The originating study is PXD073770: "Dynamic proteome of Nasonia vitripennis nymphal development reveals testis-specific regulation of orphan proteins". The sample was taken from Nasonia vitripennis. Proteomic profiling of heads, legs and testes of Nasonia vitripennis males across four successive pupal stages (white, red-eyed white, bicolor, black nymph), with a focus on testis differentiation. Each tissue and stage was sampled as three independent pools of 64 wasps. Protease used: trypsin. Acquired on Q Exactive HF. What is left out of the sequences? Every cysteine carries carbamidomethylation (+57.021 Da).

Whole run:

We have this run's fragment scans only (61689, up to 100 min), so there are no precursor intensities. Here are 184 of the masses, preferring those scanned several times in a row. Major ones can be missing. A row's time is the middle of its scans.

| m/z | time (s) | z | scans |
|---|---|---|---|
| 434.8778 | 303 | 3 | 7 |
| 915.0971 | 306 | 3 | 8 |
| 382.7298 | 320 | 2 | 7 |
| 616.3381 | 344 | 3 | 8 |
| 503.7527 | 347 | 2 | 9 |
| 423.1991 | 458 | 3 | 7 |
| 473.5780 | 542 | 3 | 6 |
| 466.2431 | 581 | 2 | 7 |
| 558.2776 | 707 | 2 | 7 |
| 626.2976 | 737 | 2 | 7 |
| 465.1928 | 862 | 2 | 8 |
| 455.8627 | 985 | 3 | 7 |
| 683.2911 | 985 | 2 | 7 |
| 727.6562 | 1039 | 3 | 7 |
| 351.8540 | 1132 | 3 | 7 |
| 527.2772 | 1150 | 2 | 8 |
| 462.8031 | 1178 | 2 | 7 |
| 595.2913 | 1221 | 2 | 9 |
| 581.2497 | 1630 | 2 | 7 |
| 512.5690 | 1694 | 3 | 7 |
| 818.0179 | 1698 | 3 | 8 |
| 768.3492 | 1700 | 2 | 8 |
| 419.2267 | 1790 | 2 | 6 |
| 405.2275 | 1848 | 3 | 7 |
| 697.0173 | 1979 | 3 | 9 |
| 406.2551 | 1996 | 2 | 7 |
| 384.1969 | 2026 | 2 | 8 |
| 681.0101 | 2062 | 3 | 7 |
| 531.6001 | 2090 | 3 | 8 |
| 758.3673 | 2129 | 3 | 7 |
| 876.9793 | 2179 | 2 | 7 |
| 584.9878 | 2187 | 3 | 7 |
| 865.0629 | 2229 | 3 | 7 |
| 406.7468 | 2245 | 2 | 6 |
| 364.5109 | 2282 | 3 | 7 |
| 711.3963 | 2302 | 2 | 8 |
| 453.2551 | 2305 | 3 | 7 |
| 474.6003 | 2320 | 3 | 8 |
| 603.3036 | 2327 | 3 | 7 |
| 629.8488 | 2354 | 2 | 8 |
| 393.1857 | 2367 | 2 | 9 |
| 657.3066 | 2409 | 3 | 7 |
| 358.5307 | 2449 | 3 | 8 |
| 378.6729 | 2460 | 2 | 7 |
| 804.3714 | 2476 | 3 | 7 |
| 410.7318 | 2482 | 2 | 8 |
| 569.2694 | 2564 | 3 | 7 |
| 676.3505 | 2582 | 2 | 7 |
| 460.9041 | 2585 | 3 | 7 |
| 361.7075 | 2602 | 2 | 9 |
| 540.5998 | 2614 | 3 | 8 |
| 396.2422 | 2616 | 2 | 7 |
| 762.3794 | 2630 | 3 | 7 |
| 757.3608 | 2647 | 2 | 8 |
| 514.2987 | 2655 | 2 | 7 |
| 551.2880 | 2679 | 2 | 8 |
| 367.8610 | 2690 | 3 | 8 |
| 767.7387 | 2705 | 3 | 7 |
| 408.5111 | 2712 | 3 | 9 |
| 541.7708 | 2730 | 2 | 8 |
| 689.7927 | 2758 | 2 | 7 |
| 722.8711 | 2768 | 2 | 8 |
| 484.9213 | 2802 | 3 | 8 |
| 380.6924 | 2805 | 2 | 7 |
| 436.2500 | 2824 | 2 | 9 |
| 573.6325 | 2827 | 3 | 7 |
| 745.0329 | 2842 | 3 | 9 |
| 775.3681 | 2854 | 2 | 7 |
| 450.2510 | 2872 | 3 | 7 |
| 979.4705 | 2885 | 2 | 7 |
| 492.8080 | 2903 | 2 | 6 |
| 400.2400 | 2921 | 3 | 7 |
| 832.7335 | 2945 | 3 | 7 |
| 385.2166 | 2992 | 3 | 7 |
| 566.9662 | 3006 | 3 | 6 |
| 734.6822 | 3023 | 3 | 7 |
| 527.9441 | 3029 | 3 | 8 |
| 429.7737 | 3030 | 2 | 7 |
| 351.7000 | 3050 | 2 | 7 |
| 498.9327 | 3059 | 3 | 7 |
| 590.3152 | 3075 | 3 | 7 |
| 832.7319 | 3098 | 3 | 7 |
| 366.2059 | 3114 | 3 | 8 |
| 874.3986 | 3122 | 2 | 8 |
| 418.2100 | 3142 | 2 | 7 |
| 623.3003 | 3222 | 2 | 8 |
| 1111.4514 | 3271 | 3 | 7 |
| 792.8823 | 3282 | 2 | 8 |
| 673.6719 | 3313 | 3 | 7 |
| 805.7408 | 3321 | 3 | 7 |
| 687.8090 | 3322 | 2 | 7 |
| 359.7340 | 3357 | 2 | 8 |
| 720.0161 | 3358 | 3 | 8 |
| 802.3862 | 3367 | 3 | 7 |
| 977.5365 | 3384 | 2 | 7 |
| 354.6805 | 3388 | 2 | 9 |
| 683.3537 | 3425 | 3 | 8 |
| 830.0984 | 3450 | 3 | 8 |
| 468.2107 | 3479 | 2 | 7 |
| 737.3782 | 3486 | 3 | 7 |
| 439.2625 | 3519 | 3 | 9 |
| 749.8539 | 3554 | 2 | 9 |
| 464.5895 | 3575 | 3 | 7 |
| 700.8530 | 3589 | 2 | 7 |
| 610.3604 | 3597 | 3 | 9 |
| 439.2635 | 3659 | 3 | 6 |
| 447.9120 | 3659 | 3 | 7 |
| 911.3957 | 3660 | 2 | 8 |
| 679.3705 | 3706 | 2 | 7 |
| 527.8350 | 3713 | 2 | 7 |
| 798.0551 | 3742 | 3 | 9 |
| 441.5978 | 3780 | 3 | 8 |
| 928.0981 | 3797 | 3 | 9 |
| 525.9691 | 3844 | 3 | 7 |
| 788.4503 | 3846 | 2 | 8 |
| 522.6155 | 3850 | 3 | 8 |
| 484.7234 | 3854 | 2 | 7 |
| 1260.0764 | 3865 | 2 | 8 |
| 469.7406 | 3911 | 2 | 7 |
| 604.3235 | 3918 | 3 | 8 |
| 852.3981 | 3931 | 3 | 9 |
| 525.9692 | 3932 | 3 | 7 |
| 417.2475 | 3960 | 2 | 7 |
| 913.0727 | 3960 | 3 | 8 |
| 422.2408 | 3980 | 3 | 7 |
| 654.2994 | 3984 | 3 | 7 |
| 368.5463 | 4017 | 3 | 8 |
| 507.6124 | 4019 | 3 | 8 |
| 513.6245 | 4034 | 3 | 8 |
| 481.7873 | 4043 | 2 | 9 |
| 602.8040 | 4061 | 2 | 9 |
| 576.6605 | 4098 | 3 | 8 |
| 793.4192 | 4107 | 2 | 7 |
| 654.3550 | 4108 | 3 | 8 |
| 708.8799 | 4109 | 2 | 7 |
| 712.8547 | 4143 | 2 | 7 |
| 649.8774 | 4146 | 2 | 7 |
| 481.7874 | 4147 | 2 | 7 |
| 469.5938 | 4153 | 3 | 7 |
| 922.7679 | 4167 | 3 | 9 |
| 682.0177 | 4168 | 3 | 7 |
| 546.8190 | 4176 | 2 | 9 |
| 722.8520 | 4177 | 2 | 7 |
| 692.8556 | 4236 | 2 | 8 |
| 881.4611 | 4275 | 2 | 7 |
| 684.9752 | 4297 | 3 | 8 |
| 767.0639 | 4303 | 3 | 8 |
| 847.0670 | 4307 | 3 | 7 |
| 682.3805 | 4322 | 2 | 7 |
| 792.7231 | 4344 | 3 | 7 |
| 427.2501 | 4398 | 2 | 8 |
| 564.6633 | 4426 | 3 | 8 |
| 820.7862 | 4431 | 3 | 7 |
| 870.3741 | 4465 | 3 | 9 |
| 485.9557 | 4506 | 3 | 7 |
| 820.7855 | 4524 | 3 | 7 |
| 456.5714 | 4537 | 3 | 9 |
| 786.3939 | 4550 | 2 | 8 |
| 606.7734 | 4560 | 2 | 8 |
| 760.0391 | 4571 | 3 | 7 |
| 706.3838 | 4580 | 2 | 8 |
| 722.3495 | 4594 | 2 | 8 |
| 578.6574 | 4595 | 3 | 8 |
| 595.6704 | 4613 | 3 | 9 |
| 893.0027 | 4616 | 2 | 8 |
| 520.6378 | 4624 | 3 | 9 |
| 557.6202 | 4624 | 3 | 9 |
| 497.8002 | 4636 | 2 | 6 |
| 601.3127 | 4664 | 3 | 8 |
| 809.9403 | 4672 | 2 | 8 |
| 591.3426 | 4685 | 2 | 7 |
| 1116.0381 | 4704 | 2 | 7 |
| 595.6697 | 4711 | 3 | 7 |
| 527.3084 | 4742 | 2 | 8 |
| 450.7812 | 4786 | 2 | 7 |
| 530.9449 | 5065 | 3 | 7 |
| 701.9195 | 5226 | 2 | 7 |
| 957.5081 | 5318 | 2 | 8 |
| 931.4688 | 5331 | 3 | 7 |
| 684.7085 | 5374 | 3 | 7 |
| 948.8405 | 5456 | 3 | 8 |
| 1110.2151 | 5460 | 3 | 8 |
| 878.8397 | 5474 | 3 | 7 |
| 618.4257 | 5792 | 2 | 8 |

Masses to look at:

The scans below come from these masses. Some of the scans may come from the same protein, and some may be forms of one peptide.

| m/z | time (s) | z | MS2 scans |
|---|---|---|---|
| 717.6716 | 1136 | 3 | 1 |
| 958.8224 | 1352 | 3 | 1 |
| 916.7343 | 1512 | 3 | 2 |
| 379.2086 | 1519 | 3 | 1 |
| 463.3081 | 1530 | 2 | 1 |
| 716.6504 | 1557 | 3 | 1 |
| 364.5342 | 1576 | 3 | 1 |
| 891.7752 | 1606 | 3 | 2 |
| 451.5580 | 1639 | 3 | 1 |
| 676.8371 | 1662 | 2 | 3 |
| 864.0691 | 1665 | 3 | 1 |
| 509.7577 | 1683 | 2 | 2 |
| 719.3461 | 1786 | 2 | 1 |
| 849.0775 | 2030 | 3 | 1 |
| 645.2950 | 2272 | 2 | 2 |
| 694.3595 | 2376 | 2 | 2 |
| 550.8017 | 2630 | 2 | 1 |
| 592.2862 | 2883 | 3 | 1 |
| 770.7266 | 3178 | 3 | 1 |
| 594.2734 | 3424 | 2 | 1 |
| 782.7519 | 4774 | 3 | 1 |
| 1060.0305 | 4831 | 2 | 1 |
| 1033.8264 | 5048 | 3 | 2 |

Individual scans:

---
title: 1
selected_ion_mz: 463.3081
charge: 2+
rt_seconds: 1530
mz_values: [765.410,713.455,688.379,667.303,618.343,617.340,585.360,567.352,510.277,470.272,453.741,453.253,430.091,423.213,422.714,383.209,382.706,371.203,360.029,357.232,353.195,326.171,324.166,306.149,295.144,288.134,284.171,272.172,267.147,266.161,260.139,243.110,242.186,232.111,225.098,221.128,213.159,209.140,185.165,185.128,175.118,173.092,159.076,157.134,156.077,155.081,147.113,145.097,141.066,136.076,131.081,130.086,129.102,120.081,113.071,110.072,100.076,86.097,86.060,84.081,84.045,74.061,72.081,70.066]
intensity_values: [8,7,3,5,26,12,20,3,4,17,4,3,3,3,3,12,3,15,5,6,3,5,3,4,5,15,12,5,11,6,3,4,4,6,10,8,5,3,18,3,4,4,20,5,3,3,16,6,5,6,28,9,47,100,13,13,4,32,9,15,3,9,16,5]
Ions assigned: y1 +K (147.113), y5 (585.360), y6 +K (713.455), y6 2+ (357.232), b2 +VL (213.159), b5 +KPE (567.352), y1-H2O (129.102), y1-NH3 (130.086), y2-H2O (242.186), a2 (185.165), internal PEV (326.171), Imm-P (70.066), Imm-V (72.081), Imm-E-H2O (84.045), Imm-K-NH3 (84.081), Imm-L/I (86.097)
Best candidate: VLKPEVIK [0.98]
From: Uncharacterized protein (A0A7M7QMN3)

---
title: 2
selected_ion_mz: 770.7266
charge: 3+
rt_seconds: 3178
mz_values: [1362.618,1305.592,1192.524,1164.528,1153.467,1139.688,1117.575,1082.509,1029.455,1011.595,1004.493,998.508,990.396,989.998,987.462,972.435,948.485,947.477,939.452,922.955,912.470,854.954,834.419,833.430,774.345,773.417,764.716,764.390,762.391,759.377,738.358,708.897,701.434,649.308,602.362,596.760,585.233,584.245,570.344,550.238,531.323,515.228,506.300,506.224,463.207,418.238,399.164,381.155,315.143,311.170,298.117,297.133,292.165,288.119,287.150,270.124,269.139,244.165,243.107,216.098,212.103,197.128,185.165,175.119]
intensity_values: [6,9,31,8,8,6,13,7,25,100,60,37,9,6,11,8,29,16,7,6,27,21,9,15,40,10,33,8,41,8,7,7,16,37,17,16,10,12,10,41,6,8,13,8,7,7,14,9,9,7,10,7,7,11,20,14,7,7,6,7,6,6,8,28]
Ions assigned: y1 +R (175.119), y3 +KD (418.238), y4 +I (531.323), y5 +A (602.362), y6 +V (701.434), y9 +PNV (1011.595), y9 2+ (506.300), y10 +K (1139.688), y10 2+ (570.344), y12 2+ +NY (708.897), y13 2+ +E (773.417), y14 2+ +Y (854.954), y15 2+ +D (912.470), y17 2+ +TA (998.508), b2 +QW (315.143), y17-NH3 2+ (989.998), b2-H2O (297.133), b2-NH3 (298.117), b3-NH3 (399.164), b5-H2O (584.245), b5-NH3 (585.233), b8-H2O (990.396), b9-H2O (1153.467), a2 (287.150), precursor-H2O 3+ (764.716), internal PN (212.103), internal TAD (288.119), internal YK (292.165), internal PNV (311.170)
Best candidate: QWTADYENYKPNVVAIKDR [0.90]
From: Uncharacterized protein (A0A7M7QMN3)

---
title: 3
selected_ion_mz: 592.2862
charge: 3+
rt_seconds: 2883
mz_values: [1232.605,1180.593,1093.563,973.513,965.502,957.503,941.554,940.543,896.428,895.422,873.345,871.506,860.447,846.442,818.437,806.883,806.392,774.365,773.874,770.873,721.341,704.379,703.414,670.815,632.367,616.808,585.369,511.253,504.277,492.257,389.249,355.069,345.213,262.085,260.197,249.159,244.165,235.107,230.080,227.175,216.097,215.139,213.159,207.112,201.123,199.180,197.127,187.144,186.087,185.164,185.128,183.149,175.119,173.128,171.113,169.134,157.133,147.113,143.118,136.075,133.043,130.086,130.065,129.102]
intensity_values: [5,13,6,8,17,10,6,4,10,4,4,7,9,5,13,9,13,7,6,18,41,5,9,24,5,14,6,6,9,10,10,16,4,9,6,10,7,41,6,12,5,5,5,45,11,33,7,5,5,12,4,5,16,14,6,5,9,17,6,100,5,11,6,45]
Ions assigned: y1 +R (175.119), y3 +LT (389.249), y4 +D (504.277), y5 +K (632.367), y6 +A (703.414), y7 +D (818.437), y8 +F (965.502), y9 +Q (1093.563), y10 +S (1180.593), y11 2+ +C (670.815), y12 2+ +T (721.341), y13 2+ +V (770.873), y14 2+ +A (806.392), b2 +YA (235.107), a2 (207.112), internal AV-CO (143.118), internal AV (171.113), internal VT-CO (173.128), internal LT-CO (187.144), internal LT-H2O (197.127), internal VT (201.123), internal LT (215.139), internal SQ (216.097), internal TC (262.085), Imm-C(cam) (133.043), Imm-Y (136.075)
Best candidate: YAVTCSQFDAKDLTR [0.99]
From: Uncharacterized protein (A0A7M7QMN3)

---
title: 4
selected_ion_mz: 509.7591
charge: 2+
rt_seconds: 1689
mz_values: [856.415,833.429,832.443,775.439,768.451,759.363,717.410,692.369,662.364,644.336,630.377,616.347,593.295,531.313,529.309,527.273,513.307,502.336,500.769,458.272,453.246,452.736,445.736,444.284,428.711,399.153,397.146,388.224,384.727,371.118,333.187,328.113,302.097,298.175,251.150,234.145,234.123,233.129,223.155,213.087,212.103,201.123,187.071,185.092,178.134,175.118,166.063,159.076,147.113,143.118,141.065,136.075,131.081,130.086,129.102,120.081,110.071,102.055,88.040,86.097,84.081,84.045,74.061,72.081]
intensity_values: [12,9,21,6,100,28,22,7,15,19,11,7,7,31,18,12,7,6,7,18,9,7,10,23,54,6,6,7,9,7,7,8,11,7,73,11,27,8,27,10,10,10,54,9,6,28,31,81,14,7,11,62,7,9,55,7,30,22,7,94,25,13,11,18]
Ions assigned: y1 +K (147.113), y2 +S (234.145), y4 +PI (444.284), y5 +S (531.313), y6 +V (630.377), y7 +S (717.410), y8 +D (832.443), b2 +DA (187.071), b3 +D (302.097), y1-H2O (129.102), y1-NH3 (130.086), y5-H2O (513.307), b4-H2O (371.118), a1 (88.040), a2 (159.076), internal SPI (298.175), Imm-V (72.081), Imm-K-NH3 (84.081), Imm-L/I (86.097)
Best candidate: DADSVSPISK [0.99]
From: Uncharacterized protein (A0A7M7QMN3)

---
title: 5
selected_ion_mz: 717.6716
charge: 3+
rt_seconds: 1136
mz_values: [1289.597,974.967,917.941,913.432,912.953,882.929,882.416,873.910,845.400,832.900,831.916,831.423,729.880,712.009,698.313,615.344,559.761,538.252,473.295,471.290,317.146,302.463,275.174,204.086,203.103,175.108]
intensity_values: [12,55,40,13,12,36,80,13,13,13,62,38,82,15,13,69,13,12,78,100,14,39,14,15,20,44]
Ions assigned: y5 (615.344), y7 +DD (845.400), y11 (1289.597), y16 2+ (882.416), y17 2+ +A (917.941), y18 2+ +N (974.967), b2 +TT (203.103), b3 +N (317.146), y16-NH3 2+ (873.910), a2 (175.108), precursor-NH3 3+ (712.009)
Best candidate: TTNATSSAKDDLTDDPEKNK [0.90]
From: Eukaryotic translation initiation factor 2A (A0A7M6UUZ8)

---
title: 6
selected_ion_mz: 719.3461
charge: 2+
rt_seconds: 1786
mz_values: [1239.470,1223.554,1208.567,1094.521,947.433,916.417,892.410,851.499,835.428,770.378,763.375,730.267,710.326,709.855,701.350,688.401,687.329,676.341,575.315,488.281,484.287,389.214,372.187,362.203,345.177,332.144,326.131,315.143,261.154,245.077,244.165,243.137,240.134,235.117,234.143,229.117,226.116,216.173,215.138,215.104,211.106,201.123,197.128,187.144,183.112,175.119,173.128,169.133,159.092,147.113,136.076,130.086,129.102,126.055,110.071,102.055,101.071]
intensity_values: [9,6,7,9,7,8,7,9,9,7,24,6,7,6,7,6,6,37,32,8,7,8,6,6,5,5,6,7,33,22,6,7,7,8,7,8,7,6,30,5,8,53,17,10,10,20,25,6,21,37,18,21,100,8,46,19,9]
Ions assigned: y1 +K (147.113), y2 +N (261.154), y6 (676.341), y7 +S (763.375), y8 +E (892.410), y10 +TT (1094.521), y11 +E (1223.554), b2 +LT (215.138), b9 (916.417), y1-H2O (129.102), y1-NH3 (130.086), b2-H2O (197.128), a2 (187.144), internal TET (332.144), Imm-E (102.055)
Best candidate: LTETTESPGFNNK [0.99]
From: Sema domain-containing protein (A0A7M7TAU1)

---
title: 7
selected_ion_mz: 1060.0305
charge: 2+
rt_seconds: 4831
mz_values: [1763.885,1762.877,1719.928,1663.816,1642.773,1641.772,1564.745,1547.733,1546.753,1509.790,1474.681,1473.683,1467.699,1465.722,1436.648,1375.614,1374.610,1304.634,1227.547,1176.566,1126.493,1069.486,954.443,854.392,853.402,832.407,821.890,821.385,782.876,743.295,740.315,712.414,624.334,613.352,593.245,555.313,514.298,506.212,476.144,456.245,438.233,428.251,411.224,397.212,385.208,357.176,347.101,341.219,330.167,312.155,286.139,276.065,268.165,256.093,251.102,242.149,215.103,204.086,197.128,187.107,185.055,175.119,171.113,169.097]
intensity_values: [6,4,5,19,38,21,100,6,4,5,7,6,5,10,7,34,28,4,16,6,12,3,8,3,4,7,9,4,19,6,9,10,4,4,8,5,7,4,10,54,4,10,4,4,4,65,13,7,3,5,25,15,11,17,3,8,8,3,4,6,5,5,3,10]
Ions assigned: y4 (613.352), y5 +V (712.414), y9 (1176.566), y10 +Q (1304.634), y11 +Y (1467.699), y12 +P (1564.745), y12 2+ (782.876), y13 +V (1663.816), y13 2+ (832.407), y14 +V (1762.877), b2 +DV (215.103), b3 +A (286.139), b4 +A (357.176), b5 +V (456.245), b6 +V (555.313), b5-H2O (438.233), a2 (187.107), a5 (428.251), internal VA (171.113), internal VP (197.128), internal VAA (242.149), internal VAAV (341.219), y14 M+1 (1763.885)
Best candidate: DVAAVVPYQDSFDVFYRK [0.99]
From: Uncharacterized protein (A0A7M7QMN3)
Likely co-fragmented peptide: DCAEPAVFTGDTLFSGGCGR, 2+, precursor 1058.96. Ions: y1 (175.119), b2 (276.065), b3 (347.101), b4 (476.144), y5 (506.212), y6 (593.245), y7 (740.315), y8 (853.402), y9 (954.443), y11 (1126.493), y12 (1227.547), y13 (1374.610), y14 (1473.683), y16 (1641.772)

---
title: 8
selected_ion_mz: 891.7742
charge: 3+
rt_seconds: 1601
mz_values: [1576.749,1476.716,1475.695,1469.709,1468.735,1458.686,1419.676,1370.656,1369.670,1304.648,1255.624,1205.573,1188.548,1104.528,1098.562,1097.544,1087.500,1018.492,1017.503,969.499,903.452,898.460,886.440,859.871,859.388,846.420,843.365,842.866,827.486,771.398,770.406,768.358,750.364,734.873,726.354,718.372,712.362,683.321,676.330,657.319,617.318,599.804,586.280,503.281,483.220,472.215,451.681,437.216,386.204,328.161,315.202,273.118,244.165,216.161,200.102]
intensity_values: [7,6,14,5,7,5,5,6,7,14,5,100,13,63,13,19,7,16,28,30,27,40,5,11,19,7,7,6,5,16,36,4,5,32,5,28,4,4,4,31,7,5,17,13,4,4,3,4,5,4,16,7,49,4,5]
Ions assigned: y2 +PK (244.165), y3 +A (315.202), y5 +ST (503.281), y6 +N (617.318), y7 +T (718.372), y9 +GQ (903.452), y10 +N (1017.503), y11 +S (1104.528), y12 +T (1205.573), y13 +V (1304.648), y15 +GN (1475.695), y16 +T (1576.749), b3 +KEQ (386.204), b5 +EA (586.280), b6 +A (657.319), b7 +L (770.406), b8 +Q (898.460), b9 +A (969.499), b11 2+ +QT (599.804), b12 +G (1255.624), b13 +N (1369.670), b14 +V (1468.735), b14 2+ (734.873), y11-NH3 (1087.500), y12-NH3 (1188.548), y15-NH3 (1458.686), b13-H2O 2+ (676.330), b14-NH3 2+ (726.354), internal QA (200.102), internal TGN (273.118), internal QAQ (328.161)
Best candidate: KEQEAALQAQTGNVTSNGQTNSTAPK [0.99]
From: Eukaryotic translation initiation factor 2A (A0A7M6UUZ8)

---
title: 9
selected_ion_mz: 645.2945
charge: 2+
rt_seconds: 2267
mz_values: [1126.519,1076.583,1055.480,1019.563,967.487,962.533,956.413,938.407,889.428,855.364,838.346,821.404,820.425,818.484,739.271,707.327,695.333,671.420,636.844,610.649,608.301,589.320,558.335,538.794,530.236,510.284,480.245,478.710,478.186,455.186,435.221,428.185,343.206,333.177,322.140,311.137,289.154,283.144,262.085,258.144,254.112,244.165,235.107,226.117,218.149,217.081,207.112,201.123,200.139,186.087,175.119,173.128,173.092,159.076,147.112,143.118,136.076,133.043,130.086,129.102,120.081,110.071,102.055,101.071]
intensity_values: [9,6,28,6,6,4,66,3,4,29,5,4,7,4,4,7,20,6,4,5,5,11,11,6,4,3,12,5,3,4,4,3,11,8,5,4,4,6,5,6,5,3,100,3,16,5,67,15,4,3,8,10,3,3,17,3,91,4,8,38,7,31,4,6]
Relative to scan 3, this peptide measures about 485.26 Da lighter. Shared peaks include scan 3's b2. Shifted by that mass: that scan's y6 to 218.149 (y2 here), y7 to 333.177 (y3 here), y8 to 480.245 (y4 here), y9 to 608.301 (y5 here), y10 to 695.333 (y6 here).
Ions assigned: y1 +K (147.112), y2 +A (218.149), y3 +D (333.177), y4 +F (480.245), y5 +Q (608.301), y6 +S (695.333), y7 +C (855.364), y7 2+ (428.185), y8 +T (956.413), y8 2+ (478.710), y9 +V (1055.480), y10 +A (1126.519), b2 +YA (235.107), b4 +VT (435.221), y1-H2O (129.102), y1-NH3 (130.086), y2-H2O (200.139), y2-NH3 (201.123), y7-NH3 (838.346), y8-H2O (938.407), a2 (207.112), internal TC (262.085), Imm-Q (101.071), Imm-F (120.081), Imm-C(cam) (133.043), Imm-Y (136.076)
Best candidate: YAVTCSQFDAK [0.99]
From: Uncharacterized protein (A0A7M7QMN3)

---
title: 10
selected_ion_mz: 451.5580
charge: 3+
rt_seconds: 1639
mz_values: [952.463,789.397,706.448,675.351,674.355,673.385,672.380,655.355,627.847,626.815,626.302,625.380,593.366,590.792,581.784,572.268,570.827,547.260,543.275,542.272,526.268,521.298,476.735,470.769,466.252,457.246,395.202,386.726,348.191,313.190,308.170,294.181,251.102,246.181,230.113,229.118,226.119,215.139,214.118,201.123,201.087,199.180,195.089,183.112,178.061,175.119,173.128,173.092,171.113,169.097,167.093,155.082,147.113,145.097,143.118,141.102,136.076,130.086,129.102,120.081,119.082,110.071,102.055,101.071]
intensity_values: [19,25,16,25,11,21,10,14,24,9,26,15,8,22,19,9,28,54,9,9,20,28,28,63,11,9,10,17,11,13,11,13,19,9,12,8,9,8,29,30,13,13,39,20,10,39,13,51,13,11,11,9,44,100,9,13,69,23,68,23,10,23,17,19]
Ions assigned: y1 +R (175.119), y4 +GWE (547.260), y5 +K (675.351), y6 +N (789.397), y6 2+ (395.202), y7 +Y (952.463), y7 2+ (476.735), y8 2+ +V (526.268), y9 2+ +E (590.792), y10 2+ +A (626.302), b2 +TA (173.092), y9-H2O 2+ (581.784), b2-H2O (155.082), a2 (145.097), Imm-E (102.055), Imm-Y (136.076)
Best candidate: TAEVYNKGWER [0.99]
From: Uncharacterized protein (A0A7M7QMN3)

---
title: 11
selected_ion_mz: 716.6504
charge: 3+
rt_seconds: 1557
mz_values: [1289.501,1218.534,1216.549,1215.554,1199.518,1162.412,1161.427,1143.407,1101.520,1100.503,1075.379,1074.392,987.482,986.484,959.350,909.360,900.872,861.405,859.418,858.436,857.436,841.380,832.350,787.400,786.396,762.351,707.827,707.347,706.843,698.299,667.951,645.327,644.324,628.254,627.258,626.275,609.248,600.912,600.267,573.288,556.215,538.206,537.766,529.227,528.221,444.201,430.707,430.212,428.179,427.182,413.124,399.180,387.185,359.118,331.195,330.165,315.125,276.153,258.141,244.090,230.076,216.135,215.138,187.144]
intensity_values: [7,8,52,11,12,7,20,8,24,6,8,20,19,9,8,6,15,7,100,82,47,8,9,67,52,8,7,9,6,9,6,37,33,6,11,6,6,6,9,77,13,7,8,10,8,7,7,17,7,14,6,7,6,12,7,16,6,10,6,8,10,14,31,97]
Ions assigned: y3 +PSK (331.195), y7 (762.351), y8 +P (859.418), y8 2+ (430.212), y10 2+ +SK (537.766), y15 2+ (832.350), y16 2+ +H (900.872), b5 (600.267), b8 +DED (959.350), b9 +D (1074.392), b10 +S (1161.427), b11 +K (1289.501), b16 2+ (909.360), y2-H2O (216.135), b10-H2O (1143.407), internal PTESNP (626.275)
Best candidate: FSLHDDEDDSKPTESNPSK [0.90]
From: Eukaryotic translation initiation factor 2A (A0A7M6UUZ8)

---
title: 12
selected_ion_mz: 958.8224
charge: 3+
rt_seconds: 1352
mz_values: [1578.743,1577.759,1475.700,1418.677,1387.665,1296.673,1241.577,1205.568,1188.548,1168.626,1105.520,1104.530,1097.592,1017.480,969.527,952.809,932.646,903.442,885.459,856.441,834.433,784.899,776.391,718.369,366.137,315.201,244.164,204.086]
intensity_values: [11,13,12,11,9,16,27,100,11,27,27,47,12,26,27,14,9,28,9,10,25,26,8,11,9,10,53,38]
Ions assigned: y2 +PK (244.164), y3 +A (315.201), y7 (718.369), y9 +GQ (903.442), y10 +N (1017.480), y11 +S (1104.530), y12 +T (1205.568), y14 +NV (1418.677), y15 +G (1475.700), b8 (856.441), b9 +L (969.527), b10 +Q (1097.592), b11 +A (1168.626), b12 +Q (1296.673), b15 2+ +TGN (784.899), b16 2+ +V (834.433), y12-NH3 (1188.548), b15-NH3 2+ (776.391)
Best candidate: AKKEQEAALQAQTGNVTSNGQTNSTAPK at M+2 [0.99]
From: Eukaryotic translation initiation factor 2A (A0A7M6UUZ8)

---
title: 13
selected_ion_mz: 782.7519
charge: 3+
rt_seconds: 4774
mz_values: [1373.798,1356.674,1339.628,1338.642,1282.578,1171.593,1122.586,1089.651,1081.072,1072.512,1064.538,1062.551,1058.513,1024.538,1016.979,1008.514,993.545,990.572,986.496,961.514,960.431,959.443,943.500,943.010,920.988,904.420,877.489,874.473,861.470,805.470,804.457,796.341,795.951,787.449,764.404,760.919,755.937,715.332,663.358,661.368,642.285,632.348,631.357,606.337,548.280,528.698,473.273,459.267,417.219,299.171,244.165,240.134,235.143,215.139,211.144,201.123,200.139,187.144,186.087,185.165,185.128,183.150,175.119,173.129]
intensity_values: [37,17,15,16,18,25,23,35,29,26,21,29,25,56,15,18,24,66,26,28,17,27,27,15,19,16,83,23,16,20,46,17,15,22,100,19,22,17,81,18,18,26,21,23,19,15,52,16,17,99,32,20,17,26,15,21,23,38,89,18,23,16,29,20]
Ions assigned: y1 +R (175.119), y4 +GNL (459.267), y5 +F (606.337), y6 +G (663.358), y7 +T (764.404), y8 +L (877.489), y9 +I (990.572), y10 +V (1089.651), y13 +GNI (1373.798), y14 2+ +H (755.937), y15 2+ +P (804.457), y16 2+ +N (861.470), y17 2+ +Y (943.010), y18 2+ +Y (1024.538), y19 2+ +I (1081.072), b2 +NA (186.087), b3 +I (299.171), b12 (1356.674), y15-NH3 2+ (795.951), b12-H2O (1338.642), b12-NH3 (1339.628), internal AI (185.128), internal LT-CO (187.144), internal LT (215.139)
Best candidate: NAIYYNPHGNIVILTGFGNLR [0.99]
From: Eukaryotic translation initiation factor 2A (A0A7M6UUZ8)

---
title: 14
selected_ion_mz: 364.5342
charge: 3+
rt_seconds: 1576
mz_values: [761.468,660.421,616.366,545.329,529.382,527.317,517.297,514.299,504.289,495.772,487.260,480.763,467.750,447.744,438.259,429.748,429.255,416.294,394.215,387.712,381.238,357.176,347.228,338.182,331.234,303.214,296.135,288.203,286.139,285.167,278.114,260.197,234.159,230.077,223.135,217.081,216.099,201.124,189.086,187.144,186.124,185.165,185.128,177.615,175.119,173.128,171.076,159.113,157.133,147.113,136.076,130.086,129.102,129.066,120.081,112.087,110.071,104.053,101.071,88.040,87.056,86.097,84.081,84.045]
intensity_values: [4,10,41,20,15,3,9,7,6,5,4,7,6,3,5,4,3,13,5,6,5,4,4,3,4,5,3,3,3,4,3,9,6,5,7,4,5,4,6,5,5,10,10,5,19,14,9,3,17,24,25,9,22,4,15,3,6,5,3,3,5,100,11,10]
Ions assigned: y1 +R (175.119), y2 +K (303.214), y3 +L (416.294), y4 +L (529.382), y5 +M (660.421), y6 +T (761.468), y6 2+ (381.238), y7 2+ +N (438.259), y8 2+ +D (495.772), b2 +TD (217.081), y7-H2O 2+ (429.255), y7-NH3 2+ (429.748), y8-NH3 2+ (487.260), a2 (189.086), Imm-K-NH3 (84.081), Imm-L/I (86.097), Imm-N (87.056), Imm-D (88.040), Imm-M (104.053), Imm-R-NH3 (112.087)
Best candidate: TDNTMLLKR [0.99]
From: Uncharacterized protein (A0A7M7QMN3)

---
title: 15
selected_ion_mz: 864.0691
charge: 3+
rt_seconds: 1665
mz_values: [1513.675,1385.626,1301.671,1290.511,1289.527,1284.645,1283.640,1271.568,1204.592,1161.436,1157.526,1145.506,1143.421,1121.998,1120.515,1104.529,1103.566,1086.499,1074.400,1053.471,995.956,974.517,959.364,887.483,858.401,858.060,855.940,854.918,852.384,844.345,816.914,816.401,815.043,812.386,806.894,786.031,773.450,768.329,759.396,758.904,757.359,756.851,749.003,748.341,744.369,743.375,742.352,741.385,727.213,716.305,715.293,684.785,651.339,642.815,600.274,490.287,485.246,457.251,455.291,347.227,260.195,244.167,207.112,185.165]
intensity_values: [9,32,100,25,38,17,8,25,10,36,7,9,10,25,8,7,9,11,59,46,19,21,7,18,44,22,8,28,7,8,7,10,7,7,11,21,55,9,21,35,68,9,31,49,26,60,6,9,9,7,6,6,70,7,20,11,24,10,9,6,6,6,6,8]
Against scan 11, the neutral mass is about 442.26 Da heavier. Recurring here: scan 11's b5, b8, b9, b10 and b11. Shifted by that mass, divided by the ion's charge: scan 11's y3 to 773.450 (y7 here), y7 to 1204.592 (y11 here), y8 to 1301.671 (y12 here), y8 2+ to 651.339 (y12 2+ here), y10 2+ to 758.904 (y14 2+ here).
Ions assigned: y2 +LK (260.195), y3 +S (347.227), y7 (773.450), y8 +N (887.483), y9 +S (974.517), y10 +E (1103.566), y11 +T (1204.592), y12 +P (1301.671), y12 2+ (651.339), y14 2+ +SK (758.904), y15 2+ +D (816.401), y18 2+ +DED (995.956), y19 2+ +D (1053.471), y20 2+ +H (1121.998), y20 3+ (748.341), y21 3+ +L (786.031), y22 3+ +S (815.043), b4 (485.246), b5 +D (600.274), b6 +D (715.293), b7 +E (844.345), b8 +D (959.364), b9 +D (1074.400), b10 +S (1161.436), b11 +K (1289.527), y12-H2O (1283.640), y12-NH3 (1284.645), y12-NH3 2+ (642.815), b10-H2O (1143.421), b12-H2O 2+ (684.785), a2 (207.112), a4 (457.251), precursor-H2O 3+ (858.060), precursor-NH3 3+ (858.401)
Best candidate: FSLHDDEDDSKPTESNPSKNSLK [0.99]
From: Eukaryotic translation initiation factor 2A (A0A7M6UUZ8)

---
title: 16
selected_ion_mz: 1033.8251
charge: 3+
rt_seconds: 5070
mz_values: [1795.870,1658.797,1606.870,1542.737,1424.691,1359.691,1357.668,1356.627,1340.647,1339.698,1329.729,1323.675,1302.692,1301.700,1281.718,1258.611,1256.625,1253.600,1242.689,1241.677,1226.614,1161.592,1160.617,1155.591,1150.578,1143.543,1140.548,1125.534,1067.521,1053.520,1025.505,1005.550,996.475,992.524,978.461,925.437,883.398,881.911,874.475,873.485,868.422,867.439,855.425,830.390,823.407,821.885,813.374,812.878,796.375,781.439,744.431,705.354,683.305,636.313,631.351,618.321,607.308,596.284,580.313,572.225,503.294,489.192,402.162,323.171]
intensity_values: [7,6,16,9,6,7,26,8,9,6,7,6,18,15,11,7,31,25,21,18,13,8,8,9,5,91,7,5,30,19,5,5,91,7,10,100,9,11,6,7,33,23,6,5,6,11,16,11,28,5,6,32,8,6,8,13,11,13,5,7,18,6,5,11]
Ions assigned: no assignments
Best candidate: none found

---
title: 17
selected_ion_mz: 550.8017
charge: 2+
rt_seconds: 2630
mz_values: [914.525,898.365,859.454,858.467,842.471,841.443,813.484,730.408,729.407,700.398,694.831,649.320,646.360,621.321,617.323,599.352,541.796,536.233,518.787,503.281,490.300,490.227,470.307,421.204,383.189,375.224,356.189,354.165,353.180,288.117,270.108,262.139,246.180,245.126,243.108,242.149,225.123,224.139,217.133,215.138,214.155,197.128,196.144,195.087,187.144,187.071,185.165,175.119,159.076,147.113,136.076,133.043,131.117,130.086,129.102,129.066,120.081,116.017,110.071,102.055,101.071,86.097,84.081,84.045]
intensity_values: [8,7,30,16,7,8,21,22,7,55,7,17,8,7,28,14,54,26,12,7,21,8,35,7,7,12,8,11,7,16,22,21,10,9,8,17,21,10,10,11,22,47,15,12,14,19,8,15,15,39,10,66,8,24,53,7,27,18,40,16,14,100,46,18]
Ions assigned: y1 +K (147.113), y2 +D (262.139), y3 +L (375.224), y4 +Q (503.281), y5 +N (617.323), y6 +I (730.408), y7 +E (859.454), b2 +QL (242.149), y1-H2O (129.102), y1-NH3 (130.086), y7-H2O (841.443), b2-H2O (224.139), b2-NH3 (225.123), b3-H2O (353.180), b3-NH3 (354.165), a1 (101.071), a2 (214.155), precursor-H2O 2+ (541.796), internal INQ (356.189), Imm-E-H2O (84.045), Imm-K-NH3 (84.081), Imm-L/I (86.097), Imm-E (102.055)
Best candidate: QLEINQLDK [0.99]
From: Eukaryotic translation initiation factor 2A (A0A7M6UUZ8)

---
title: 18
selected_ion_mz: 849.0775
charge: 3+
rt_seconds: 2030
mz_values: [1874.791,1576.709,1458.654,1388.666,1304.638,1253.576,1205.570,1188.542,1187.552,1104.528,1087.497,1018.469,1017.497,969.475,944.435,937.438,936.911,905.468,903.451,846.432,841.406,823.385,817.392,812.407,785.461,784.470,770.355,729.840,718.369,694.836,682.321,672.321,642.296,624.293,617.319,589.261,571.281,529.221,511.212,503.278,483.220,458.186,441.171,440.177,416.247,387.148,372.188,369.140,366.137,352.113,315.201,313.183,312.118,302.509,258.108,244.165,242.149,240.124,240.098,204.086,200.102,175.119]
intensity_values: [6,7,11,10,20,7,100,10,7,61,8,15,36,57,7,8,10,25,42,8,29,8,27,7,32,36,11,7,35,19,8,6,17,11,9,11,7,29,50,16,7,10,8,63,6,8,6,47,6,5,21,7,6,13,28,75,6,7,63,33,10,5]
Relative to scan 8, this peptide measures about 128.09 Da lighter. Shared peaks include that scan's y5, y6, y7, y9, y10, y11, y12 and y13. Moved by the same mass: that scan's b3 to 258.108 (b2 here), b5 to 458.186 (b4 here), b6 to 529.221 (b5 here), b8 to 770.355 (b7 here), b9 to 841.406 (b8 here).
Ions assigned: y2 +PK (244.165), y3 +A (315.201), y4 +T (416.247), y5 +S (503.278), y6 +N (617.319), y7 +T (718.369), y8 +Q (846.432), y9 +G (903.451), y10 +N (1017.497), y11 +S (1104.528), y12 +T (1205.570), y13 +V (1304.638), b2 +EQ (258.108), b3 +E (387.148), b4 +A (458.186), b5 +A (529.221), b7 +LQ (770.355), b8 +A (841.406), b9 +Q (969.475), y11-NH3 (1087.497), y12-H2O (1187.552), y12-NH3 (1188.542), y15-NH3 (1458.654), y15-NH3 2+ (729.840), b2-H2O (240.098), b3-H2O (369.140), b4-H2O (440.177), b5-H2O (511.212), b6-H2O (624.293), b8-H2O (823.385), internal QA (200.102), internal LQ (242.149), internal ALQ (313.183), internal TGNV (372.188)
Best candidate: EQEAALQAQTGNVTSNGQTNSTAPK [0.99]
From: Eukaryotic translation initiation factor 2A (A0A7M6UUZ8)

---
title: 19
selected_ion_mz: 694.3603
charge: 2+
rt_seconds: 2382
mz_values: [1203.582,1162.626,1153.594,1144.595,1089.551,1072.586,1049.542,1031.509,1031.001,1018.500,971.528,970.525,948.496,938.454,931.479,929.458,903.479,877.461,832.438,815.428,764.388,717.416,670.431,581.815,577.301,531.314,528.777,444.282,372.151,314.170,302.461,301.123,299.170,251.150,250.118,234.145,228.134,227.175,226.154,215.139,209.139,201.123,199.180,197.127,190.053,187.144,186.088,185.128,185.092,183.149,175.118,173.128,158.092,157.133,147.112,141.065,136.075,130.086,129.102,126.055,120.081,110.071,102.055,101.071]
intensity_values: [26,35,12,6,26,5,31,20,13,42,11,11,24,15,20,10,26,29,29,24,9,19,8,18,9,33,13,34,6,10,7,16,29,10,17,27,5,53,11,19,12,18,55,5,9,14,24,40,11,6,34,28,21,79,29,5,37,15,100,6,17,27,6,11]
Compared with scan 4, the neutral mass is about 369.20 Da heavier. Recurring here: scan 4's y1, y2, y4, y5, y7 and y8.
Ions assigned: y1 +K (147.112), y2 +S (234.145), y4 +PI (444.282), y5 +S (531.314), y7 +SV (717.416), y8 +D (832.438), y9 +A (903.479), y10 +D (1018.500), y11 +A (1089.551), y12 +N (1203.582), b2 +AI (185.128), b3 +N (299.170), y1-H2O (129.102), y1-NH3 (130.086), a2 (157.133), internal NADA (372.151)
Best candidate: AINADADSVSPISK [0.99]
From: Uncharacterized protein (A0A7M7QMN3)

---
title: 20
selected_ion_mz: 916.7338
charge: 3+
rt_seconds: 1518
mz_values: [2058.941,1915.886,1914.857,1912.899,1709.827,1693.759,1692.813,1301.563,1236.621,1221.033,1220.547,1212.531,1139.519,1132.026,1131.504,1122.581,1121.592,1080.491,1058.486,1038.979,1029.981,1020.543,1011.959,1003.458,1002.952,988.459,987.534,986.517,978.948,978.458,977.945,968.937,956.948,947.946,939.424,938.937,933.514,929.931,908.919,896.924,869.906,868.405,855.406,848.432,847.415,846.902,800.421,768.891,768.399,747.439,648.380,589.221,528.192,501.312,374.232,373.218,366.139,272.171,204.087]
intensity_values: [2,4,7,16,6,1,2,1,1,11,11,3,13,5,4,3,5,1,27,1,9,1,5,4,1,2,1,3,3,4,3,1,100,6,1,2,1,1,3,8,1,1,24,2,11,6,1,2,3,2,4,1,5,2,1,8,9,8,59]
Ions assigned: y2 +PR (272.171), y3 +T (373.218), y4 +K (501.312), y5 +F (648.380), y6 +V (747.439), y6 2+ (374.232), y8 +GE (933.514), y9 +S (1020.543), y10 +T (1121.592), y11 +D (1236.621), b6 (589.221), oxonium HexNAc (204.087), oxonium HexHexNAc (366.139), oxonium Hex2HexNAc (528.192), Y0 2+ (855.406), Y1 2+ (956.948), Y1+Fuc 2+ (1029.981), Y2 2+ (1058.486), Y2+Fuc 2+ (1131.504), Y3 2+ (1139.519), Y4 2+ (1220.547), Y5 2+ (1301.563), Y1 (1912.899), Y1+Fuc (2058.941)
Best candidate: SSANN[+1038.3751]DTSGEVFKTPR [0.90]
From: Uncharacterized protein (A0A7M7QMN3)

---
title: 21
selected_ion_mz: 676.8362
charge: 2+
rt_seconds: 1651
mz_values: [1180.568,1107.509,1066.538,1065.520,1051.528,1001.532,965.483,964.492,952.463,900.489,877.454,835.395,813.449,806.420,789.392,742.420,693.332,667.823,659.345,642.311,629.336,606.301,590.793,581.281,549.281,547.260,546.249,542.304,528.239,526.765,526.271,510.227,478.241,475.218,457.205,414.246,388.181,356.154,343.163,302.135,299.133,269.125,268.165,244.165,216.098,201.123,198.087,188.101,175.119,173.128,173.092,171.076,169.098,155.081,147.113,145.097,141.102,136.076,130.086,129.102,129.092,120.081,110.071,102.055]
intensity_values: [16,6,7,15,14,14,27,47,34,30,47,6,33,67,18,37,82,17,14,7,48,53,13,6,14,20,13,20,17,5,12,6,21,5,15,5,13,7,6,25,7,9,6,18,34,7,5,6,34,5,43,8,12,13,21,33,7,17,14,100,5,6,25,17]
Ions assigned: y1 +R (175.119), y4 +GVM[+15.9949] (478.241), y5 +A (549.281), y6 +G (606.301), y7 +S (693.332), y8 +L (806.420), y9 +A (877.454), y10 +S (964.492), y11 +T (1065.520), b2 +AT (173.092), b4 +NT (388.181), b5 +S (475.218), b6 +A (546.249), b7 +L (659.345), y4-CH4SO (414.246), y6-CH4SO (542.304), y7-CH4SO (629.336), y8-CH4SO (742.420), y8-NH3 (789.392), y10-CH4SO (900.489), y11-CH4SO (1001.532), y12-H2O 2+ (581.281), b2-H2O (155.081), b3-H2O (269.125), b5-H2O (457.205), b6-H2O (528.239), b7-NH3 (642.311), a2 (145.097), precursor-NH3 2+ (667.823), internal LS-CO (173.128), internal TN-CO (188.101), internal TN-H2O (198.087), internal LS (201.123), internal TN (216.098)
Best candidate: ATNTSALSGAGVM[+15.9949]R at M+1 [0.90]
From: PX domain-containing protein (A0A7M7T7P7)
Likely co-fragmented peptide: TAEVYNKGWER, 2+, precursor 676.83. Ions: b3 (302.135), y4 (547.260), y7 (952.463), y8 (1051.528), y9 (1180.568)

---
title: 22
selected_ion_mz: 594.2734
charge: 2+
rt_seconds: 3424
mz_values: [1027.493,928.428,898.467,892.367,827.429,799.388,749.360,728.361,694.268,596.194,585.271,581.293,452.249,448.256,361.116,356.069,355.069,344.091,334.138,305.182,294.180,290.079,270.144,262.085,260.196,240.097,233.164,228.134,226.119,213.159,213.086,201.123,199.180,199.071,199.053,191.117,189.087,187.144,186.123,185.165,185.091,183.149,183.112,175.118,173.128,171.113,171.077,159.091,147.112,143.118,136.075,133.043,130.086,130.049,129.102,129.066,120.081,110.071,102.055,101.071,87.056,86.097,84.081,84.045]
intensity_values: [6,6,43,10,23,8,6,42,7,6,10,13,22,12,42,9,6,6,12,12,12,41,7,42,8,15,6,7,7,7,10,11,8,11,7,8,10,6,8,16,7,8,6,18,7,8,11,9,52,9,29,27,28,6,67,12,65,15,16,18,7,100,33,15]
Ions assigned: y1 +K (147.112), y3 +GT (305.182), y4 +F (452.249), y5 +E (581.293), y6 +F (728.361), y7 +V (827.429), y8 +A (898.467), b2 +CE (290.079), b3 +A (361.116), y1-H2O (129.102), y1-NH3 (130.086), a1 (133.043), a2 (262.085), precursor-H2O 2+ (585.271), internal AV-CO (143.118), internal AV (171.113), internal EFG (334.138), Imm-E-H2O (84.045), Imm-K-NH3 (84.081), Imm-E (102.055), Imm-F (120.081)
Best candidate: CEAVFEFGTK [0.99]
From: Eukaryotic translation initiation factor 2A (A0A7M6UUZ8)

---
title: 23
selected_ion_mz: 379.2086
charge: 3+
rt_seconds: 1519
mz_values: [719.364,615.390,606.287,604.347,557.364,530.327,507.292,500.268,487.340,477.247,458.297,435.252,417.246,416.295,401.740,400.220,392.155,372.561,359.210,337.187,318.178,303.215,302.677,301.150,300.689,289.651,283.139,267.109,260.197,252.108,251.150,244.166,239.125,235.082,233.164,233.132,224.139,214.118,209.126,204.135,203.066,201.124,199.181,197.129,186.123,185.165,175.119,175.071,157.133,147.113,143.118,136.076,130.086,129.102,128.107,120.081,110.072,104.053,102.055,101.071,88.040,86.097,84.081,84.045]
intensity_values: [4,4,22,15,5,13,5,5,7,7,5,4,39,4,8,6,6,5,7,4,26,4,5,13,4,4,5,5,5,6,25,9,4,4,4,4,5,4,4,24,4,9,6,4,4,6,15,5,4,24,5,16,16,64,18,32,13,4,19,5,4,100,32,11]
Ions assigned: y1 +K (147.113), y2 +G (204.135), y3 +N (318.178), y4 +V (417.246), y4 2+ (209.126), y5 +I (530.327), b2 +LH (251.150), b4 +EP (477.247), b4 2+ (239.125), b5 +E (606.287), b6 +I (719.364), y1-H2O (129.102), y1-NH3 (130.086), y2-H2O (186.123), y3-NH3 (301.150), y4-NH3 (400.220), internal VN (214.118), internal HE (267.109), Imm-E-H2O (84.045), Imm-K-NH3 (84.081), Imm-L/I (86.097), Imm-E (102.055), Imm-H (110.072)
Best candidate: LHEPEIVNGK [0.99]
From: Uncharacterized protein (A0A7M7QMN3)

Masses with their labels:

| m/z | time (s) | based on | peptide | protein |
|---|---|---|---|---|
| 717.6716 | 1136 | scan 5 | TTNATSSAKDDLTDDPEKNK | Eukaryotic translation initiation factor 2A (A0A7M6UUZ8) |
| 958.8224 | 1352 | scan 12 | AKKEQEAALQAQTGNVTSNGQTNSTAPK at M+2 | Eukaryotic translation initiation factor 2A (A0A7M6UUZ8) |
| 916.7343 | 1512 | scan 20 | SSANN[+1038.3751]DTSGEVFKTPR | Uncharacterized protein (A0A7M7QMN3) |
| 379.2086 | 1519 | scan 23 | LHEPEIVNGK | Uncharacterized protein (A0A7M7QMN3) |
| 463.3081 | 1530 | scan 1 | VLKPEVIK | Uncharacterized protein (A0A7M7QMN3) |
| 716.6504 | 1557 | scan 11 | FSLHDDEDDSKPTESNPSK | Eukaryotic translation initiation factor 2A (A0A7M6UUZ8) |
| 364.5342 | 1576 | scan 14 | TDNTMLLKR | Uncharacterized protein (A0A7M7QMN3) |
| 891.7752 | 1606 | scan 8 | KEQEAALQAQTGNVTSNGQTNSTAPK | Eukaryotic translation initiation factor 2A (A0A7M6UUZ8) |
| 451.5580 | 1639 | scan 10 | TAEVYNKGWER | Uncharacterized protein (A0A7M7QMN3) |
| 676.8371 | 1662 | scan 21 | ATNTSALSGAGVM[+15.9949]R at M+1 | PX domain-containing protein (A0A7M7T7P7) |
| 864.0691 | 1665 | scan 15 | FSLHDDEDDSKPTESNPSKNSLK | Eukaryotic translation initiation factor 2A (A0A7M6UUZ8) |
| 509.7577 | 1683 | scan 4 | DADSVSPISK | Uncharacterized protein (A0A7M7QMN3) |
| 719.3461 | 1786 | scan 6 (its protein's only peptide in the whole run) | LTETTESPGFNNK | Sema domain-containing protein (A0A7M7TAU1) (rests on one peptide) |
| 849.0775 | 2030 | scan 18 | EQEAALQAQTGNVTSNGQTNSTAPK | Eukaryotic translation initiation factor 2A (A0A7M6UUZ8) |
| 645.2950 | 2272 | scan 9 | YAVTCSQFDAK | Uncharacterized protein (A0A7M7QMN3) |
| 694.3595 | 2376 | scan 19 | AINADADSVSPISK | Uncharacterized protein (A0A7M7QMN3) |
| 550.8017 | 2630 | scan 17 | QLEINQLDK | Eukaryotic translation initiation factor 2A (A0A7M6UUZ8) |
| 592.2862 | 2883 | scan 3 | YAVTCSQFDAKDLTR | Uncharacterized protein (A0A7M7QMN3) |
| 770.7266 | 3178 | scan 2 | QWTADYENYKPNVVAIKDR | Uncharacterized protein (A0A7M7QMN3) |
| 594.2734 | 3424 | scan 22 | CEAVFEFGTK | Eukaryotic translation initiation factor 2A (A0A7M6UUZ8) |
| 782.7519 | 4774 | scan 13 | NAIYYNPHGNIVILTGFGNLR | Eukaryotic translation initiation factor 2A (A0A7M6UUZ8) |
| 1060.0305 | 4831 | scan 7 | DVAAVVPYQDSFDVFYRK | Uncharacterized protein (A0A7M7QMN3) |
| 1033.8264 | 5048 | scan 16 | unknown | - |

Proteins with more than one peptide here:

- Scans 1, 2, 3, 4, 7, 9, 10, 14, 19, 20 and 23: 11 peptides of Uncharacterized protein (A0A7M7QMN3). These scans cover residues 23-55, 142-186, 232-240, 290-304 and 310-327 of its 424 residues.
- Scans 5, 8, 11, 12, 13, 15, 17, 18 and 22: 9 peptides of Eukaryotic translation initiation factor 2A (A0A7M6UUZ8). These scans cover residues 305-314, 317-337, 457-479, 489-536 and 560-568 of its 584 residues.